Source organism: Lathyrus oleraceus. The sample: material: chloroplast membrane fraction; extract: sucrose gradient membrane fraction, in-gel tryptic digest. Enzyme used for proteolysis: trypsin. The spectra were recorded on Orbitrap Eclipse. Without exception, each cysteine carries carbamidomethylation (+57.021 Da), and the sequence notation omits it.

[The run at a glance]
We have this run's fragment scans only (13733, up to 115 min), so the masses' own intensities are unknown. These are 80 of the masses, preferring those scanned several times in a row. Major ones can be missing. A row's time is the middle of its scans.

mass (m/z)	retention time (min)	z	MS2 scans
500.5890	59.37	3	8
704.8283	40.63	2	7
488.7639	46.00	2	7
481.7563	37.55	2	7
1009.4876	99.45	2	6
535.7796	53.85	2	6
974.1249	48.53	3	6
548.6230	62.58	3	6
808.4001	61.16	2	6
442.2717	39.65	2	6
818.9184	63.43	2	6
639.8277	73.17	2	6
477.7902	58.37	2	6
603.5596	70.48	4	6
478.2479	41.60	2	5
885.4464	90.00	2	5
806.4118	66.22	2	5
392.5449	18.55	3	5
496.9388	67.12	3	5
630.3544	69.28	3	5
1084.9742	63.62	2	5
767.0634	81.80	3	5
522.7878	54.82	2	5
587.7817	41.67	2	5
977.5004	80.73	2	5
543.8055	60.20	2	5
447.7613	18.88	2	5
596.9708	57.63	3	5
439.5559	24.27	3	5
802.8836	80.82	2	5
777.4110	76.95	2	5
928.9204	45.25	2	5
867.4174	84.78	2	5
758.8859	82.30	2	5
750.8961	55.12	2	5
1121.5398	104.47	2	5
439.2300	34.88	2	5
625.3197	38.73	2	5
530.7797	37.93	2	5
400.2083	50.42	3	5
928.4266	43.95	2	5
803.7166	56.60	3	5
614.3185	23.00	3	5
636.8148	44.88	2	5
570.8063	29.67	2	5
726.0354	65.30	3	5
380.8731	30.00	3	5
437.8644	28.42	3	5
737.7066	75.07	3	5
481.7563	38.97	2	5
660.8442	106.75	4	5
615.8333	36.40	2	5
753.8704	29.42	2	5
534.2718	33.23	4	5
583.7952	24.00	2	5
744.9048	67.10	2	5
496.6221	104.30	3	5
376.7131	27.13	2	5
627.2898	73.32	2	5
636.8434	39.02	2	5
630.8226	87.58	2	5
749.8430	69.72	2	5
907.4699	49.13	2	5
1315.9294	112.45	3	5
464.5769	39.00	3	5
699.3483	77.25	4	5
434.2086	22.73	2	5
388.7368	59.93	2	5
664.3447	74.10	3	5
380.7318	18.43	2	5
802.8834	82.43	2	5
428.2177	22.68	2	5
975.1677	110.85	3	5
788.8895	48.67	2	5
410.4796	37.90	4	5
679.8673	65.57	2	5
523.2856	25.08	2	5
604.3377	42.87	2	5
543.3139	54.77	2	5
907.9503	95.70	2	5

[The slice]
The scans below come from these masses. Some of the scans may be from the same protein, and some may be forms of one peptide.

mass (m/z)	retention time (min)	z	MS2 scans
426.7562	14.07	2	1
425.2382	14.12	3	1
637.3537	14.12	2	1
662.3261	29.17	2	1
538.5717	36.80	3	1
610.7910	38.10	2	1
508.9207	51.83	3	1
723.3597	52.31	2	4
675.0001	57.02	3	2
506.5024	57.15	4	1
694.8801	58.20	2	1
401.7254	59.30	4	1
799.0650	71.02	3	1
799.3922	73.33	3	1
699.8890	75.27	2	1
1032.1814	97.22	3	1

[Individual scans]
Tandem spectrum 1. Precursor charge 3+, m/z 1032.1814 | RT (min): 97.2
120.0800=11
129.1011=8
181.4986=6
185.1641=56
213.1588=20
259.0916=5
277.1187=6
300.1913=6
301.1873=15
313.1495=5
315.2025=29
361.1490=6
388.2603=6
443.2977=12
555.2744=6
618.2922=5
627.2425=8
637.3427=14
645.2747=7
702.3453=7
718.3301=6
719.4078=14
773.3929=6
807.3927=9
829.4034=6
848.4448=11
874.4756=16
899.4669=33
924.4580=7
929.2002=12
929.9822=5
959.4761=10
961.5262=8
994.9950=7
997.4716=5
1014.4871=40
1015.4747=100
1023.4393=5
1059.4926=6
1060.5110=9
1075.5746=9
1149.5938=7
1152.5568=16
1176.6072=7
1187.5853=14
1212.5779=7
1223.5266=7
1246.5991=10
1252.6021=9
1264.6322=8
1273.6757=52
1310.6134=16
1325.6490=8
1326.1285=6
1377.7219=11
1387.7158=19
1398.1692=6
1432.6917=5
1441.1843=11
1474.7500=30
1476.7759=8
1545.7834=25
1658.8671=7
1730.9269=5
Possible peptides: no confident match

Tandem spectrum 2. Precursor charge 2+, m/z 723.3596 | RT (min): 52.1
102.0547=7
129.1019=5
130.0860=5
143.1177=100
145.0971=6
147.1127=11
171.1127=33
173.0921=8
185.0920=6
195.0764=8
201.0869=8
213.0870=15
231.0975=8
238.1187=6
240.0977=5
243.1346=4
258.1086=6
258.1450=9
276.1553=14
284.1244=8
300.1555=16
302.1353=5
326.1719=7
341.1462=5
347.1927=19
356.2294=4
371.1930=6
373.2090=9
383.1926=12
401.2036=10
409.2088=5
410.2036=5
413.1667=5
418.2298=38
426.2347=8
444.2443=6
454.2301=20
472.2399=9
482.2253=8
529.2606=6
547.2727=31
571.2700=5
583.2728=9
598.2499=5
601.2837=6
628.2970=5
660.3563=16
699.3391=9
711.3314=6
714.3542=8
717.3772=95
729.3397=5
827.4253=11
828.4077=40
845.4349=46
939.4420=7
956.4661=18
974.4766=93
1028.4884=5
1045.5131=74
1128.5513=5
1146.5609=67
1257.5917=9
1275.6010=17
Possible peptides:
#1 GLETAEQGLEAAEK (0.99)
Protein: Synechocystis YCF37 (KIW84_024807, A0A9D5BD31)
Labelled peaks:
ion	m/z
imm. E	102.0547
y1-H2O	129.1019
y1-NH3	130.0860
a2	143.1177
internal-TA-CO	145.0971
y1	147.1127
b2	171.1127
internal-TA	173.0921
internal-AE	201.0869
internal-ET-H2O	213.0870
internal-ET	231.0975
internal-EQ-H2O	240.0977
internal-LE	243.1346
internal-EQ	258.1086
y2-H2O	258.1450
y2	276.1553
internal-ETA-H2O	284.1244
b3	300.1555
internal-ETA	302.1353
y3	347.1927
internal-GLEA	371.1930
a4	373.2090
b4-H2O	383.1926
b4	401.2036
y4	418.2298
a5	444.2443
b5-H2O	454.2301
b5	472.2399
y5-H2O	529.2606
y5	547.2727
b6-H2O	583.2728
b6	601.2837
y6	660.3563
b7-H2O	711.3314
p-H2O²⁺	714.3542
y7	717.3772
b7	729.3397
y8-H2O	827.4253
y8-NH3	828.4077
y8	845.4349
y9-H2O	956.4661
y9	974.4766
b10	1028.4884
y10	1045.5131
y11-H2O	1128.5513
y11	1146.5609
y12-H2O	1257.5917
y12	1275.6010

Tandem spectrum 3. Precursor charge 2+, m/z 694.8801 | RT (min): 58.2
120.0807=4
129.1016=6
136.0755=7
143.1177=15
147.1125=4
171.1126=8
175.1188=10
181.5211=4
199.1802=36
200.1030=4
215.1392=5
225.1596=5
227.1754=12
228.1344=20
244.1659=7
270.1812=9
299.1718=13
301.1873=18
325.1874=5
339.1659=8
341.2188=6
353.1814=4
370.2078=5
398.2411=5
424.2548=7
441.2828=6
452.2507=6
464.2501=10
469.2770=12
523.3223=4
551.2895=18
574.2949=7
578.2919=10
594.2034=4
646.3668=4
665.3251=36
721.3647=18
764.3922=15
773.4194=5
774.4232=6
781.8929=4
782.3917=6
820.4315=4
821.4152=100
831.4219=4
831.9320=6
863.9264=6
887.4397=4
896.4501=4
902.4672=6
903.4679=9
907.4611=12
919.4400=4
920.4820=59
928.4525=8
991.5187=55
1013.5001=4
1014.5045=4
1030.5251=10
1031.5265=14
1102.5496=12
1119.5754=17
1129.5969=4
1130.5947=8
Possible peptides:
#1 GLVQAVGVSNYGPK (0.99)
Protein: Pyridoxine 4-dehydrogenase (KIW84_052299, A0A9D4WPL1)
Labelled peaks:
ion	m/z
y1-H2O	129.1016
imm. Y	136.0755
a2	143.1177
y1	147.1125
b2	171.1126
internal-QA	200.1030
internal-VQ	228.1344
y2	244.1659
b3	270.1812
internal-VQA	299.1718
y3	301.1873
internal-LVQ	341.2188
b4	398.2411
a5	441.2828
b5-NH3	452.2507
y4	464.2501
b5	469.2770
y11-H2O²⁺	551.2895
y5	578.2919
y6	665.3251
y7	764.3922
y8	821.4152
y9-H2O	902.4672
y9	920.4820
y10	991.5187
y11-NH3	1102.5496
y11	1119.5754

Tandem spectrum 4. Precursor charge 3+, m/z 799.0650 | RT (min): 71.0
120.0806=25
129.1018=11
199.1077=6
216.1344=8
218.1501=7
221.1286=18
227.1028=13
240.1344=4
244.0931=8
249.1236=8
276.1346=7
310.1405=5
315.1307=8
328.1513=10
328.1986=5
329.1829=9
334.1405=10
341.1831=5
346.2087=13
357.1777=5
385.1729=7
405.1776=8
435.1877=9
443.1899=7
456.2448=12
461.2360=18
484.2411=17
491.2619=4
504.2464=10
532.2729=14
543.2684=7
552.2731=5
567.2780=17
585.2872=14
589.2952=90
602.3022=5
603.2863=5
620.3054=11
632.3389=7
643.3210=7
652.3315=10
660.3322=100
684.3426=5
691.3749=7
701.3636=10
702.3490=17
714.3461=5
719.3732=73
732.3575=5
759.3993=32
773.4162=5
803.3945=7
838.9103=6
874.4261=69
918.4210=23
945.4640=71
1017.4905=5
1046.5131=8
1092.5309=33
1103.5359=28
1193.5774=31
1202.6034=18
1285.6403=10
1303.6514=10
Possible peptides:
#1 SKFQEVPETGVTFADVAGADQAK (0.99)
Protein: AAA+ ATPase domain-containing protein (KIW84_050337, A0A9D5A987)
Labelled peaks:
ion	m/z
imm. F	120.0806
y1-H2O	129.1018
b2-NH3	199.1077
b2	216.1344
y2	218.1501
internal-TF-CO	221.1286
internal-PE	227.1028
internal-DQ	244.0931
internal-TF	249.1236
internal-FQ	276.1346
internal-PET-H2O	310.1405
internal-ADQ	315.1307
internal-PET	328.1513
y3-H2O	328.1986
y3-NH3	329.1829
internal-FAD	334.1405
y3	346.2087
internal-QEV	357.1777
internal-PETG	385.1729
internal-FQE	405.1776
internal-TFAD	435.1877
y4	461.2360
internal-PETGV	484.2411
b4	491.2619
internal-FQEV	504.2464
y5	532.2729
b10-H2O²⁺	543.2684
b10²⁺	552.2731
internal-PETGVT	585.2872
y6	589.2952
b5	620.3054
b12-H2O²⁺	643.3210
b12²⁺	652.3315
y7	660.3322
a6	691.3749
b6-H2O	701.3636
b6-NH3	702.3490
b6	719.3732
y8	759.3993
y17²⁺	838.9103
y9	874.4261
b8	945.4640
b9	1046.5131
y11	1092.5309
b10	1103.5359
y12	1193.5774
b11	1202.6034
b12-H2O	1285.6403
b12	1303.6514

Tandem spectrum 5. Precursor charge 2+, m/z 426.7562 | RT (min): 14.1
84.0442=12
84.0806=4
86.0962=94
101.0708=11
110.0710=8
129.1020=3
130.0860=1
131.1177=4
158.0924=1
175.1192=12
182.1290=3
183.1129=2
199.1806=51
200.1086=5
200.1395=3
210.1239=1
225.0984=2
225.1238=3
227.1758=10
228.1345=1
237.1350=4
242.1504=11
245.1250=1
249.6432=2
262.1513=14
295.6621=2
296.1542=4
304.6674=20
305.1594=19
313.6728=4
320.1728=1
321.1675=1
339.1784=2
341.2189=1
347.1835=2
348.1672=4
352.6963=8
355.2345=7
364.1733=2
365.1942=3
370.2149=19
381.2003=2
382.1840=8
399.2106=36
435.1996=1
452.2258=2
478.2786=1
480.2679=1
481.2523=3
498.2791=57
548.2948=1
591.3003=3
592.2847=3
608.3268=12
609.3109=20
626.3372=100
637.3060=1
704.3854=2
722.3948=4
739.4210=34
Possible peptides:
#1 ILQVHSR (0.99)
Protein: AAA+ ATPase domain-containing protein (KIW84_050337, A0A9D5A987)
Labelled peaks:
ion	m/z
imm. Q-NH3	84.0442
imm. L/I	86.0962
imm. Q	101.0708
imm. H	110.0710
y1-NH3	158.0924
y1	175.1192
a2	199.1806
internal-QV-CO	200.1395
internal-HS	225.0984
b2	227.1758
internal-QV	228.1345
internal-VH	237.1350
internal-LQ	242.1504
y2-NH3	245.1250
y4²⁺	249.6432
y2	262.1513
y5-H2O²⁺	304.6674
y5-NH3²⁺	305.1594
y5²⁺	313.6728
internal-LQV	341.2189
b3	355.2345
internal-QVH	365.1942
y6²⁺	370.2149
y3-H2O	381.2003
y3-NH3	382.1840
y3	399.2106
internal-QVHS	452.2258
internal-LQVH	478.2786
y4-H2O	480.2679
y4-NH3	481.2523
y4	498.2791
y5-H2O	608.3268
y5-NH3	609.3109
y5	626.3372
y6-NH3	722.3948
y6	739.4210

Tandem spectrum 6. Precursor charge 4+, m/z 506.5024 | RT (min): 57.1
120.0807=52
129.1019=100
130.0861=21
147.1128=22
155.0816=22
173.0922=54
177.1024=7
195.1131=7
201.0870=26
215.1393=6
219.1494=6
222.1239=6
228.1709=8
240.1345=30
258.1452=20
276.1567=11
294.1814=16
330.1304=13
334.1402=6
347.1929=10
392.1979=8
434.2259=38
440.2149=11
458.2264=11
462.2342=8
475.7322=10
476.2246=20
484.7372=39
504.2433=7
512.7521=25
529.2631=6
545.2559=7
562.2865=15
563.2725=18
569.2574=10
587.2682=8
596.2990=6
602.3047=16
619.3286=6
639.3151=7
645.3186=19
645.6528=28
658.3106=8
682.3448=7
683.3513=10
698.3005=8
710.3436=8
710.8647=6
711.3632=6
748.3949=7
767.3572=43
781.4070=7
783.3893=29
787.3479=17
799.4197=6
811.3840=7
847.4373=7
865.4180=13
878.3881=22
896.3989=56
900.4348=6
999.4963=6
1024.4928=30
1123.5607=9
Possible peptides:
#1 AEEKAEEIVKEGFESAEK (0.99)
Protein: Synechocystis YCF37 (KIW84_024807, A0A9D5BD31)
Labelled peaks:
ion	m/z
imm. F	120.0807
y1-H2O	129.1019
y1-NH3	130.0861
y1	147.1128
a2	173.0922
b2	201.0870
internal-VK	228.1709
y2-H2O	258.1452
y2	276.1567
b3	330.1304
internal-EGF	334.1402
y3	347.1929
y4	434.2259
b4-H2O	440.2149
b4	458.2264
internal-KEGF	462.2342
y9-NH3²⁺	504.2433
y9²⁺	512.7521
b5	529.2631
y5-H2O	545.2559
y10²⁺	562.2865
y5	563.2725
b6	658.3106
y12²⁺	683.3513
y6	710.3436
y7	767.3572
y14²⁺	783.3893
b7	787.3479
y15²⁺	847.4373
b16-H2O²⁺	865.4180
y8-H2O	878.3881
y8	896.3989
b8	900.4348
b9	999.4963
y9	1024.4928
y10	1123.5607

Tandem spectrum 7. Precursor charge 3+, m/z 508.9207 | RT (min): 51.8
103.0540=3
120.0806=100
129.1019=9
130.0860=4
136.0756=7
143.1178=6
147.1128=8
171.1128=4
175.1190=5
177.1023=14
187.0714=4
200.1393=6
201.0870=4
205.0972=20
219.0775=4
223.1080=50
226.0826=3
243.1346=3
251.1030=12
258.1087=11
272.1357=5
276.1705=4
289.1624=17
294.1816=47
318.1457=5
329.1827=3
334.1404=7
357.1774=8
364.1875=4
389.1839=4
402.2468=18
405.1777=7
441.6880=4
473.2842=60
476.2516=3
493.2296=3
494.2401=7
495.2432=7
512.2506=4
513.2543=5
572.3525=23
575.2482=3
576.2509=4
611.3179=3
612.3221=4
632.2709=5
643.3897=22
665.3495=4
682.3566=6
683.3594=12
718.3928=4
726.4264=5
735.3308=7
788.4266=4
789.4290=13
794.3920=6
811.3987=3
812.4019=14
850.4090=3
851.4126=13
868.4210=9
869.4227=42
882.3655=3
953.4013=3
Possible peptides:
#1 SYLENQM(+15.99)AVALGGR (0.99)
Protein: AAA+ ATPase domain-containing protein (KIW84_050337, A0A9D5A987)
Labelled peaks:
ion	m/z
imm. Y	136.0756
y1	175.1190
a2	223.1080
b2	251.1030
y3-NH3	272.1357
y3	289.1624
internal-LEN	357.1774
b3	364.1875
internal-M(+15.99)AVA	389.1839
y4	402.2468
y5	473.2842
b4	493.2296
y6	572.3525
y7	643.3897
y8-CH4SO	726.4264
b6	735.3308
b7	882.3655
b8	953.4013

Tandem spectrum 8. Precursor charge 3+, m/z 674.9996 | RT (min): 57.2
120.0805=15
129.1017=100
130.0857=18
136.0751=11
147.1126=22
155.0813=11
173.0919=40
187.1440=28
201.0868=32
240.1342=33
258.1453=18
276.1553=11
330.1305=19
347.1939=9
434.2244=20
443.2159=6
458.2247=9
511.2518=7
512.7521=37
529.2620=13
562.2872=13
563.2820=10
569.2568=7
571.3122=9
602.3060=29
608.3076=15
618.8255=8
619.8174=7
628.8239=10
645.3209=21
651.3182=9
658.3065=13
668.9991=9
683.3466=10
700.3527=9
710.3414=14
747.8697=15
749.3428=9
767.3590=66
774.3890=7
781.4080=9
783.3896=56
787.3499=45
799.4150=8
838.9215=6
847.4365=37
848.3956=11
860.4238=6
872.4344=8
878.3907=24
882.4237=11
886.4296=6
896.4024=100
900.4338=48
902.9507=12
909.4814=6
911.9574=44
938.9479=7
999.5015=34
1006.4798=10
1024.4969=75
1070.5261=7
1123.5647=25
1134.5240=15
The same neutral mass as scan 6, in a different charge state and at about the same time. Recurring here: scan 6's y8, y9, y9²⁺, y10, y10²⁺, y12²⁺, y14²⁺ and y15²⁺.
Possible peptides:
#1 AEEKAEEIVKEGFESAEK (0.99)
Protein: Synechocystis YCF37 (KIW84_024807, A0A9D5BD31)
Labelled peaks:
ion	m/z
imm. F	120.0805
y1-H2O	129.1017
y1-NH3	130.0857
y1	147.1126
a2	173.0919
b2	201.0868
y2-H2O	258.1453
y2	276.1553
b3	330.1305
y3	347.1939
y4	434.2244
internal-AEEI	443.2159
b4	458.2247
b5-H2O	511.2518
y9²⁺	512.7521
b5	529.2620
y10²⁺	562.2872
y16³⁺	608.3076
y11²⁺	618.8255
b11-H2O²⁺	619.8174
b11²⁺	628.8239
y17³⁺	651.3182
b6	658.3065
p-H2O³⁺	668.9991
y12²⁺	683.3466
y6	710.3414
y13²⁺	747.8697
y7-H2O	749.3428
y7	767.3590
y14-H2O²⁺	774.3890
y14²⁺	783.3896
b7	787.3499
y15-NH3²⁺	838.9215
y15²⁺	847.4365
a8	872.4344
y8-H2O	878.3907
b8-H2O	882.4237
y8	896.4024
b8	900.4338
y16-H2O²⁺	902.9507
y16²⁺	911.9574
b17²⁺	938.9479
b9	999.5015
y9-H2O	1006.4798
y9	1024.4969
y10	1123.5647

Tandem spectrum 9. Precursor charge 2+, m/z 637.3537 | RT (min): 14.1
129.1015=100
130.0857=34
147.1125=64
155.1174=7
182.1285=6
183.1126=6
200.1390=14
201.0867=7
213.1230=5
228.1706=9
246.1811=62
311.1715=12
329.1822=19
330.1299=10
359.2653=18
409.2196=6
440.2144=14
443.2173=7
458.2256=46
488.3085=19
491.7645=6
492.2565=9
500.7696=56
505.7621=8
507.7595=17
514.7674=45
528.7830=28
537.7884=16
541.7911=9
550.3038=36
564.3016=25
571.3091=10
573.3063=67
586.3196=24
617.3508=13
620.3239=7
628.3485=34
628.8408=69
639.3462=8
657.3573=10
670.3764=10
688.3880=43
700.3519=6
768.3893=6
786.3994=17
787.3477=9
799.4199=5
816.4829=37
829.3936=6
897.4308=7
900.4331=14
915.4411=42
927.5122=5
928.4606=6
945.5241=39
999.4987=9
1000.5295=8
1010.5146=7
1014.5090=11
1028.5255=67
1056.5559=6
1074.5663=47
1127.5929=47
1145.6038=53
Possible peptides:
#1 KAEEKAEEIVK (0.99)
Protein: Synechocystis YCF37 (KIW84_024807, A0A9D5BD31)
Labelled peaks:
ion	m/z
y1-H2O	129.1015
y1-NH3	130.0857
y1	147.1125
b2-H2O	182.1285
b2-NH3	183.1126
b2	200.1390
internal-AE	201.0867
y2-H2O	228.1706
y2	246.1811
b3-H2O	311.1715
b3	329.1822
internal-AEE	330.1299
y3	359.2653
b4-H2O	440.2144
internal-AEEI	443.2173
b4	458.2256
y4	488.3085
b9-H2O²⁺	505.7621
b9²⁺	514.7674
y9-H2O²⁺	528.7830
y9²⁺	537.7884
b10²⁺	564.3016
y10²⁺	573.3063
b5	586.3196
y5	617.3508
p-H2O²⁺	628.3485
p-NH3²⁺	628.8408
b6-H2O	639.3462
b6	657.3573
y6-H2O	670.3764
y6	688.3880
b7-H2O	768.3893
b7	786.3994
y7	816.4829
b8-H2O	897.4308
b8	915.4411
y8-H2O	927.5122
y8	945.5241
a9	1000.5295
b9-H2O	1010.5146
b9	1028.5255
y9-H2O	1056.5559
y9	1074.5663
b10	1127.5929
y10	1145.6038

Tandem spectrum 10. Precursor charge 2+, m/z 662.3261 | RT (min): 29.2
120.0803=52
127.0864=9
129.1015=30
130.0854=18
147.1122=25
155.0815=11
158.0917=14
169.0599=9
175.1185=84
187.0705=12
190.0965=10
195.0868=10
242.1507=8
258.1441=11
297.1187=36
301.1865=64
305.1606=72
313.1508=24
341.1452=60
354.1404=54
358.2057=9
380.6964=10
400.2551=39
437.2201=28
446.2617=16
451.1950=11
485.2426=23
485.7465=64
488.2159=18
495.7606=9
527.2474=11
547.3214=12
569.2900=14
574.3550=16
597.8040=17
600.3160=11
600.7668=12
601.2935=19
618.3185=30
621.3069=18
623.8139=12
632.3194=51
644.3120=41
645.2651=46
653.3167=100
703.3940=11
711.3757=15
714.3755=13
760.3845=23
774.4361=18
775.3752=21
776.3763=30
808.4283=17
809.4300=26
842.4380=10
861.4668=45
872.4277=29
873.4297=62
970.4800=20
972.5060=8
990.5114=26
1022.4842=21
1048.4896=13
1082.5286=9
Possible peptides:
#1 EGFESAEKGLEK (0.99)
Protein: Synechocystis YCF37 (KIW84_024807, A0A9D5BD31)
Labelled peaks:
ion	m/z
imm. F	120.0803
y1-H2O	129.1015
y1-NH3	130.0854
y1	147.1122
b2-H2O	169.0599
b2	187.0705
y2-H2O	258.1441
y4	446.2617
y9²⁺	495.7606
y10²⁺	569.2900
y5	574.3550
y11²⁺	597.8040
p-H2O²⁺	653.3167
y6	703.3940
y7	774.4361
y8	861.4668
y9-H2O	972.5060
y9	990.5114
b10	1048.4896

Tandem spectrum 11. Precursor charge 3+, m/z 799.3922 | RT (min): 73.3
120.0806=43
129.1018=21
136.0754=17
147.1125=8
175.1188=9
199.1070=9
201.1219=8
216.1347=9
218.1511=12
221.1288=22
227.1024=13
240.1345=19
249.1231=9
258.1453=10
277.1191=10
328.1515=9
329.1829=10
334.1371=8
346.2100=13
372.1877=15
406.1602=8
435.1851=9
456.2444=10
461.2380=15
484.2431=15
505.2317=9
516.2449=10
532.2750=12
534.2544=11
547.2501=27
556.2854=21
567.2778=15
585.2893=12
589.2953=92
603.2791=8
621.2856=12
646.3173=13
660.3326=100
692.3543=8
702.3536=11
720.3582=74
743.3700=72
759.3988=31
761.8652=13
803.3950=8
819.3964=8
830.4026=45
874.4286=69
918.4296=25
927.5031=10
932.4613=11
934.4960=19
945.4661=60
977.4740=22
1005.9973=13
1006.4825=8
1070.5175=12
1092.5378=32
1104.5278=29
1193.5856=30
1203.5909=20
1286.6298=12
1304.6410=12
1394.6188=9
Against scan 4, the neutral mass is about 0.98 Da heavier. Shared peaks include that scan's y4, y5, y6, y7, y8, y9, y11 and y12. Shifted by that mass: that scan's b5 to 621.2856, b6 to 720.3582, b10 to 1104.5278, b11 to 1203.5909, b12 to 1304.6410.
Possible peptides:
#1 SKFQ(+0.98)EVPETGVTFADVAGADQAK (0.95)
Protein: AAA+ ATPase domain-containing protein (KIW84_050337, A0A9D5A987)
Labelled peaks:
ion	m/z
imm. F	120.0806
y1-H2O	129.1018
y1	147.1125
b2-NH3	199.1070
y2-NH3	201.1219
b2	216.1347
y2	218.1511
internal-TF-CO	221.1288
internal-PE	227.1024
internal-TGV-H2O	240.1345
internal-TF	249.1231
internal-TGV	258.1453
internal-FQ(+0.98)	277.1191
internal-PET	328.1515
y3-NH3	329.1829
y3	346.2100
internal-FQ(+0.98)E	406.1602
internal-TFAD	435.1851
y4	461.2380
internal-PETGV	484.2431
internal-FQ(+0.98)EV	505.2317
y5	532.2750
internal-KFQ(+0.98)E	534.2544
internal-PETGVT	585.2893
y6	589.2953
b5-H2O	603.2791
b5	621.2856
y7	660.3326
b6-H2O	702.3536
b6	720.3582
y8	759.3988
b15²⁺	819.3964
y17-NH3²⁺	830.4026
y9	874.4286
y10	945.4661
y11	1092.5378
b10	1104.5278
y12	1193.5856
b11	1203.5909
b12-H2O	1286.6298
b12	1304.6410

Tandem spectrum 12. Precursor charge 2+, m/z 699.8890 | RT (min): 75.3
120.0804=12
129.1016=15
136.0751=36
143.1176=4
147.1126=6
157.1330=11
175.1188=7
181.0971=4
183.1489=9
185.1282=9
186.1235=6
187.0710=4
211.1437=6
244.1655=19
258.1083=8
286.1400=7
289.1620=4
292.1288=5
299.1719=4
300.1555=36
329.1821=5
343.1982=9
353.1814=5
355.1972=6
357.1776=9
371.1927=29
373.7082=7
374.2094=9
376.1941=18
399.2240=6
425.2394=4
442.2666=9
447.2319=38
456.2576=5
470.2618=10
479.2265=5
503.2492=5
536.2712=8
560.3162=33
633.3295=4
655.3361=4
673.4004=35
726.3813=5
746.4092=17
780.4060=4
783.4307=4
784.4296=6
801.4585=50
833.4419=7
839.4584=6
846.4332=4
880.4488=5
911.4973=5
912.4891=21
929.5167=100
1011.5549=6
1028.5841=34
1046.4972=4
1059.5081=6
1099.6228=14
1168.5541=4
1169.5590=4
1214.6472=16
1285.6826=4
Possible peptides:
#1 LADAVQQLLASNR (0.99)
Protein: Glycerol-3-phosphate dehydrogenase [NAD(+)] (KIW84_022009, A0A9D5B4R2)
Labelled peaks:
ion	m/z
a2	157.1330
y1	175.1188
b2	185.1282
internal-AD	187.0710
internal-ADA	258.1083
internal-DAV	286.1400
y2	289.1620
internal-AVQ	299.1719
b3	300.1555
a4	343.1982
b4-H2O	353.1814
internal-ADAV	357.1776
b4	371.1927
y3	376.1941
a5	442.2666
y4	447.2319
y8-H2O²⁺	456.2576
b5	470.2618
y5	560.3162
y6	673.4004
b7	726.3813
y7-NH3	784.4296
y7	801.4585
b8	839.4584
y8-H2O	911.4973
y8-NH3	912.4891
y8	929.5167
y9-NH3	1011.5549
y9	1028.5841
y10	1099.6228
y11	1214.6472
y12	1285.6826

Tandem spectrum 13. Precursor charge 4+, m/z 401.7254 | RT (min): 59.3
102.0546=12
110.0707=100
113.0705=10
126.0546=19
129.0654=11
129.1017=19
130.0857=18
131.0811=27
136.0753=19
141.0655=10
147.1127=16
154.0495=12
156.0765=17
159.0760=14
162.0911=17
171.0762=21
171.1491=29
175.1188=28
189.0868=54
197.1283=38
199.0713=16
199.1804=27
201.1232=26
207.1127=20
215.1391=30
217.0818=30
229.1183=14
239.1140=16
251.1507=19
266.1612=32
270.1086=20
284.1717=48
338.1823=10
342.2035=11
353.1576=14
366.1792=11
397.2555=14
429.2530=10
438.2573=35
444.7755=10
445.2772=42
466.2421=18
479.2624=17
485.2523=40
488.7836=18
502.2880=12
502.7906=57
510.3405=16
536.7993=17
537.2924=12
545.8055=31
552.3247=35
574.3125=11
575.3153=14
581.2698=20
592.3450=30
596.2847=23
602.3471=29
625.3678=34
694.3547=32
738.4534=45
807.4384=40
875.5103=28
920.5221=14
Possible peptides:
#1 ASEIINTHIDILHK (0.99)
Protein: AAA+ ATPase domain-containing protein (KIW84_050337, A0A9D5A987)
Labelled peaks:
ion	m/z
imm. E	102.0546
imm. H	110.0707
y1-H2O	129.1017
y1-NH3	130.0857
a2	131.0811
b2-H2O	141.0655
y1	147.1127
b2	159.0760
y2-H2O	266.1612
b3-H2O	270.1086
y2	284.1717
internal-IDI	342.2035
internal-NTH	353.1576
internal-HID	366.1792
y3	397.2555
y7-H2O²⁺	429.2530
y7²⁺	438.2573
internal-INTH	466.2421
internal-HIDI	479.2624
y8²⁺	488.7836
y4	510.3405
y9-H2O²⁺	536.7993
y9-NH3²⁺	537.2924
y9²⁺	545.8055
y10²⁺	602.3471
y5	625.3678
y6	738.4534
y7	875.5103

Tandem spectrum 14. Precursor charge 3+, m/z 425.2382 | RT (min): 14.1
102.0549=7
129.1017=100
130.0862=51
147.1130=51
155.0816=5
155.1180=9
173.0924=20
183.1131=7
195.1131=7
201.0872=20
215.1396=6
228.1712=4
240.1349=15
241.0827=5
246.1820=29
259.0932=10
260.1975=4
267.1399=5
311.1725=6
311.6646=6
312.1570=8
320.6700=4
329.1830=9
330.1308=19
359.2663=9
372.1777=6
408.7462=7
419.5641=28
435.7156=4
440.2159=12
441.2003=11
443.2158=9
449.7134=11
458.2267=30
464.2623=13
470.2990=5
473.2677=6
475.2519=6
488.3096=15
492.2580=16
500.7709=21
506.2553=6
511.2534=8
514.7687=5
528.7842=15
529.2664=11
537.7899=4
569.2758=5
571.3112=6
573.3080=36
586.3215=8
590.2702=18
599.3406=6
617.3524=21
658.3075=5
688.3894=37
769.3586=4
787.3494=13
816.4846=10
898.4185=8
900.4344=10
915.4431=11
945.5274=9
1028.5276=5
The same neutral mass as scan 9, at another charge and at about the same time. The peaks in common include that scan's y3, y4, y5, y6, y7, y8, y9²⁺ and y10²⁺.
Possible peptides:
#1 KAEEKAEEIVK (0.99)
Protein: Synechocystis YCF37 (KIW84_024807, A0A9D5BD31)
Labelled peaks:
ion	m/z
imm. E	102.0549
y1-H2O	129.1017
y1-NH3	130.0862
y1	147.1130
internal-AE-CO	173.0924
b2-NH3	183.1131
internal-AE	201.0872
y2-H2O	228.1712
internal-EE-H2O	241.0827
y2	246.1820
internal-EE	259.0932
b3-H2O	311.1725
b3-NH3	312.1570
b6-NH3²⁺	320.6700
b3	329.1830
internal-AEE	330.1308
y3	359.2663
internal-EEI	372.1777
y7²⁺	408.7462
p-NH3³⁺	419.5641
b4-H2O	440.2159
b4-NH3	441.2003
internal-AEEI	443.2158
b8-NH3²⁺	449.7134
b4	458.2267
y8-H2O²⁺	464.2623
y4-H2O	470.2990
y8²⁺	473.2677
y4	488.3096
b9-NH3²⁺	506.2553
b9²⁺	514.7687
y9-H2O²⁺	528.7842
y9²⁺	537.7899
y10²⁺	573.3080
b5	586.3215
y5-H2O	599.3406
y5	617.3524
y6	688.3894
y7	816.4846
b8-NH3	898.4185
b8	915.4431
y8	945.5274
b9	1028.5276

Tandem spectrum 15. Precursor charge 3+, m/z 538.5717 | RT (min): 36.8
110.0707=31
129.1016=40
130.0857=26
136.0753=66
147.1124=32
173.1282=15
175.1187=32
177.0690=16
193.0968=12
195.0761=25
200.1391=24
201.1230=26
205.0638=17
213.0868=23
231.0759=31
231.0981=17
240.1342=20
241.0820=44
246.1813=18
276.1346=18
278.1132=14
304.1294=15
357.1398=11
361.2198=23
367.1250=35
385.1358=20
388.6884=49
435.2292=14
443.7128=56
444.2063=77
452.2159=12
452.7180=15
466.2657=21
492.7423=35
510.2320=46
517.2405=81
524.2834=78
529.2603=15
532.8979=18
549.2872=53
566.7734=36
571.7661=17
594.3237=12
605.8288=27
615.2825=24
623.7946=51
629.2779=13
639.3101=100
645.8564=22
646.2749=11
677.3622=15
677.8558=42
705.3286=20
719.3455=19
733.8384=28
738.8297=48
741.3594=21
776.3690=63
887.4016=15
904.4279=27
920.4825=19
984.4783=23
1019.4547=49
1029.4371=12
Possible peptides:
#1 M(+15.99)GYNIDQHDYSVR (0.99)
Protein: Translation initiation factor IF-3 (KIW84_040294, A0A9D5APJ7)
Labelled peaks:
ion	m/z
imm. H	110.0707
imm. Y	136.0753
y1	175.1187
a2	177.0690
b2	205.0638
internal-YN	278.1132
b3-CH4SO	304.1294
y3	361.2198
y6²⁺	388.6884
y7-H2O²⁺	443.7128
y7-NH3²⁺	444.2063
y7²⁺	452.7180
y8²⁺	510.2320
p-CH4SO³⁺	517.2405
y4	524.2834
p-NH3³⁺	532.8979
y9²⁺	566.7734
y10-NH3²⁺	615.2825
y10²⁺	623.7946
y5	639.3101
y11²⁺	705.3286
y12²⁺	733.8384
y6	776.3690
y7-NH3	887.4016
y7	904.4279
y8	1019.4547

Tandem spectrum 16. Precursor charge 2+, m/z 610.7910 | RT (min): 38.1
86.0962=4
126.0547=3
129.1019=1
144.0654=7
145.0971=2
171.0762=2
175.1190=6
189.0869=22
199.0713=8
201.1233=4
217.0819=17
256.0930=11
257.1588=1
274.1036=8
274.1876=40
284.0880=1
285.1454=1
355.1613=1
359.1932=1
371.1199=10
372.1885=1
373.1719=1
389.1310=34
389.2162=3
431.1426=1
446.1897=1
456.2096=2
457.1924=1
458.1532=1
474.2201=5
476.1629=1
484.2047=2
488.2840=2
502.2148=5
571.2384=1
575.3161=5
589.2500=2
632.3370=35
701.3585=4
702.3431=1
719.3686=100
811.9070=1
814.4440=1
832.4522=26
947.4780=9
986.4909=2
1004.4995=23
Possible peptides:
#1 DTGDISGSVDVR (0.99)
Protein: Plastid division regulator MinE (KIW84_023729, A0A9D5BC48)
Labelled peaks:
ion	m/z
imm. L/I	86.0962
y1	175.1190
a2	189.0869
b2-H2O	199.0713
internal-IS	201.1233
b2	217.0819
b3-H2O	256.0930
y2-NH3	257.1588
b3	274.1036
y2	274.1876
b4-H2O	371.1199
y3-NH3	372.1885
internal-GDIS	373.1719
b4	389.1310
y3	389.2162
a5	474.2201
b5-H2O	484.2047
y4	488.2840
b5	502.2148
b6-H2O	571.2384
y5	575.3161
b6	589.2500
y6	632.3370
y7-H2O	701.3585
y7-NH3	702.3431
y7	719.3686
y8-H2O	814.4440
y8	832.4522
y9	947.4780
y10-H2O	986.4909
y10	1004.4995

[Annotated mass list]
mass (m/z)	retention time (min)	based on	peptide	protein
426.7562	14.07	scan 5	ILQVHSR	AAA+ ATPase domain-containing protein (A0A9D5A987)
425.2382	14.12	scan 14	KAEEKAEEIVK	Synechocystis YCF37 (A0A9D5BD31)
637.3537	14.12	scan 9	KAEEKAEEIVK	Synechocystis YCF37 (A0A9D5BD31)
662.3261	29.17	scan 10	EGFESAEKGLEK	Synechocystis YCF37 (A0A9D5BD31)
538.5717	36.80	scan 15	M(+15.99)GYNIDQHDYSVR	Translation initiation factor IF-3 (A0A9D5APJ7)
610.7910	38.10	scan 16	DTGDISGSVDVR	Plastid division regulator MinE (A0A9D5BC48)
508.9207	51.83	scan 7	SYLENQM(+15.99)AVALGGR	AAA+ ATPase domain-containing protein (A0A9D5A987)
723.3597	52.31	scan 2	GLETAEQGLEAAEK	Synechocystis YCF37 (A0A9D5BD31)
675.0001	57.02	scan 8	AEEKAEEIVKEGFESAEK	Synechocystis YCF37 (A0A9D5BD31)
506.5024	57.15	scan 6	AEEKAEEIVKEGFESAEK	Synechocystis YCF37 (A0A9D5BD31)
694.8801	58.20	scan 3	GLVQAVGVSNYGPK	Pyridoxine 4-dehydrogenase (A0A9D4WPL1)
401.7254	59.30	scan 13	ASEIINTHIDILHK	AAA+ ATPase domain-containing protein (A0A9D5A987)
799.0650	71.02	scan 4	SKFQEVPETGVTFADVAGADQAK	AAA+ ATPase domain-containing protein (A0A9D5A987)
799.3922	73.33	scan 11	SKFQ(+0.98)EVPETGVTFADVAGADQAK	AAA+ ATPase domain-containing protein (A0A9D5A987)
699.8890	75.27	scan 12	LADAVQQLLASNR	Glycerol-3-phosphate dehydrogenase [NAD(+)] (A0A9D5B4R2)
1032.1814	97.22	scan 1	not assigned	-

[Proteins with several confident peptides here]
- Scans 2, 6, 8, 9, 10 and 14: 4 peptides of Synechocystis YCF37 (KIW84_024807, A0A9D5BD31). These scans cover residues 79-101 and 105-118 of its 161 residues.
- Scans 4, 5, 7, 11 and 13: 4 peptides of AAA+ ATPase domain-containing protein (KIW84_050337, A0A9D5A987). These scans cover residues 246-268, 437-443, 570-583 and 670-683 of its 713 residues.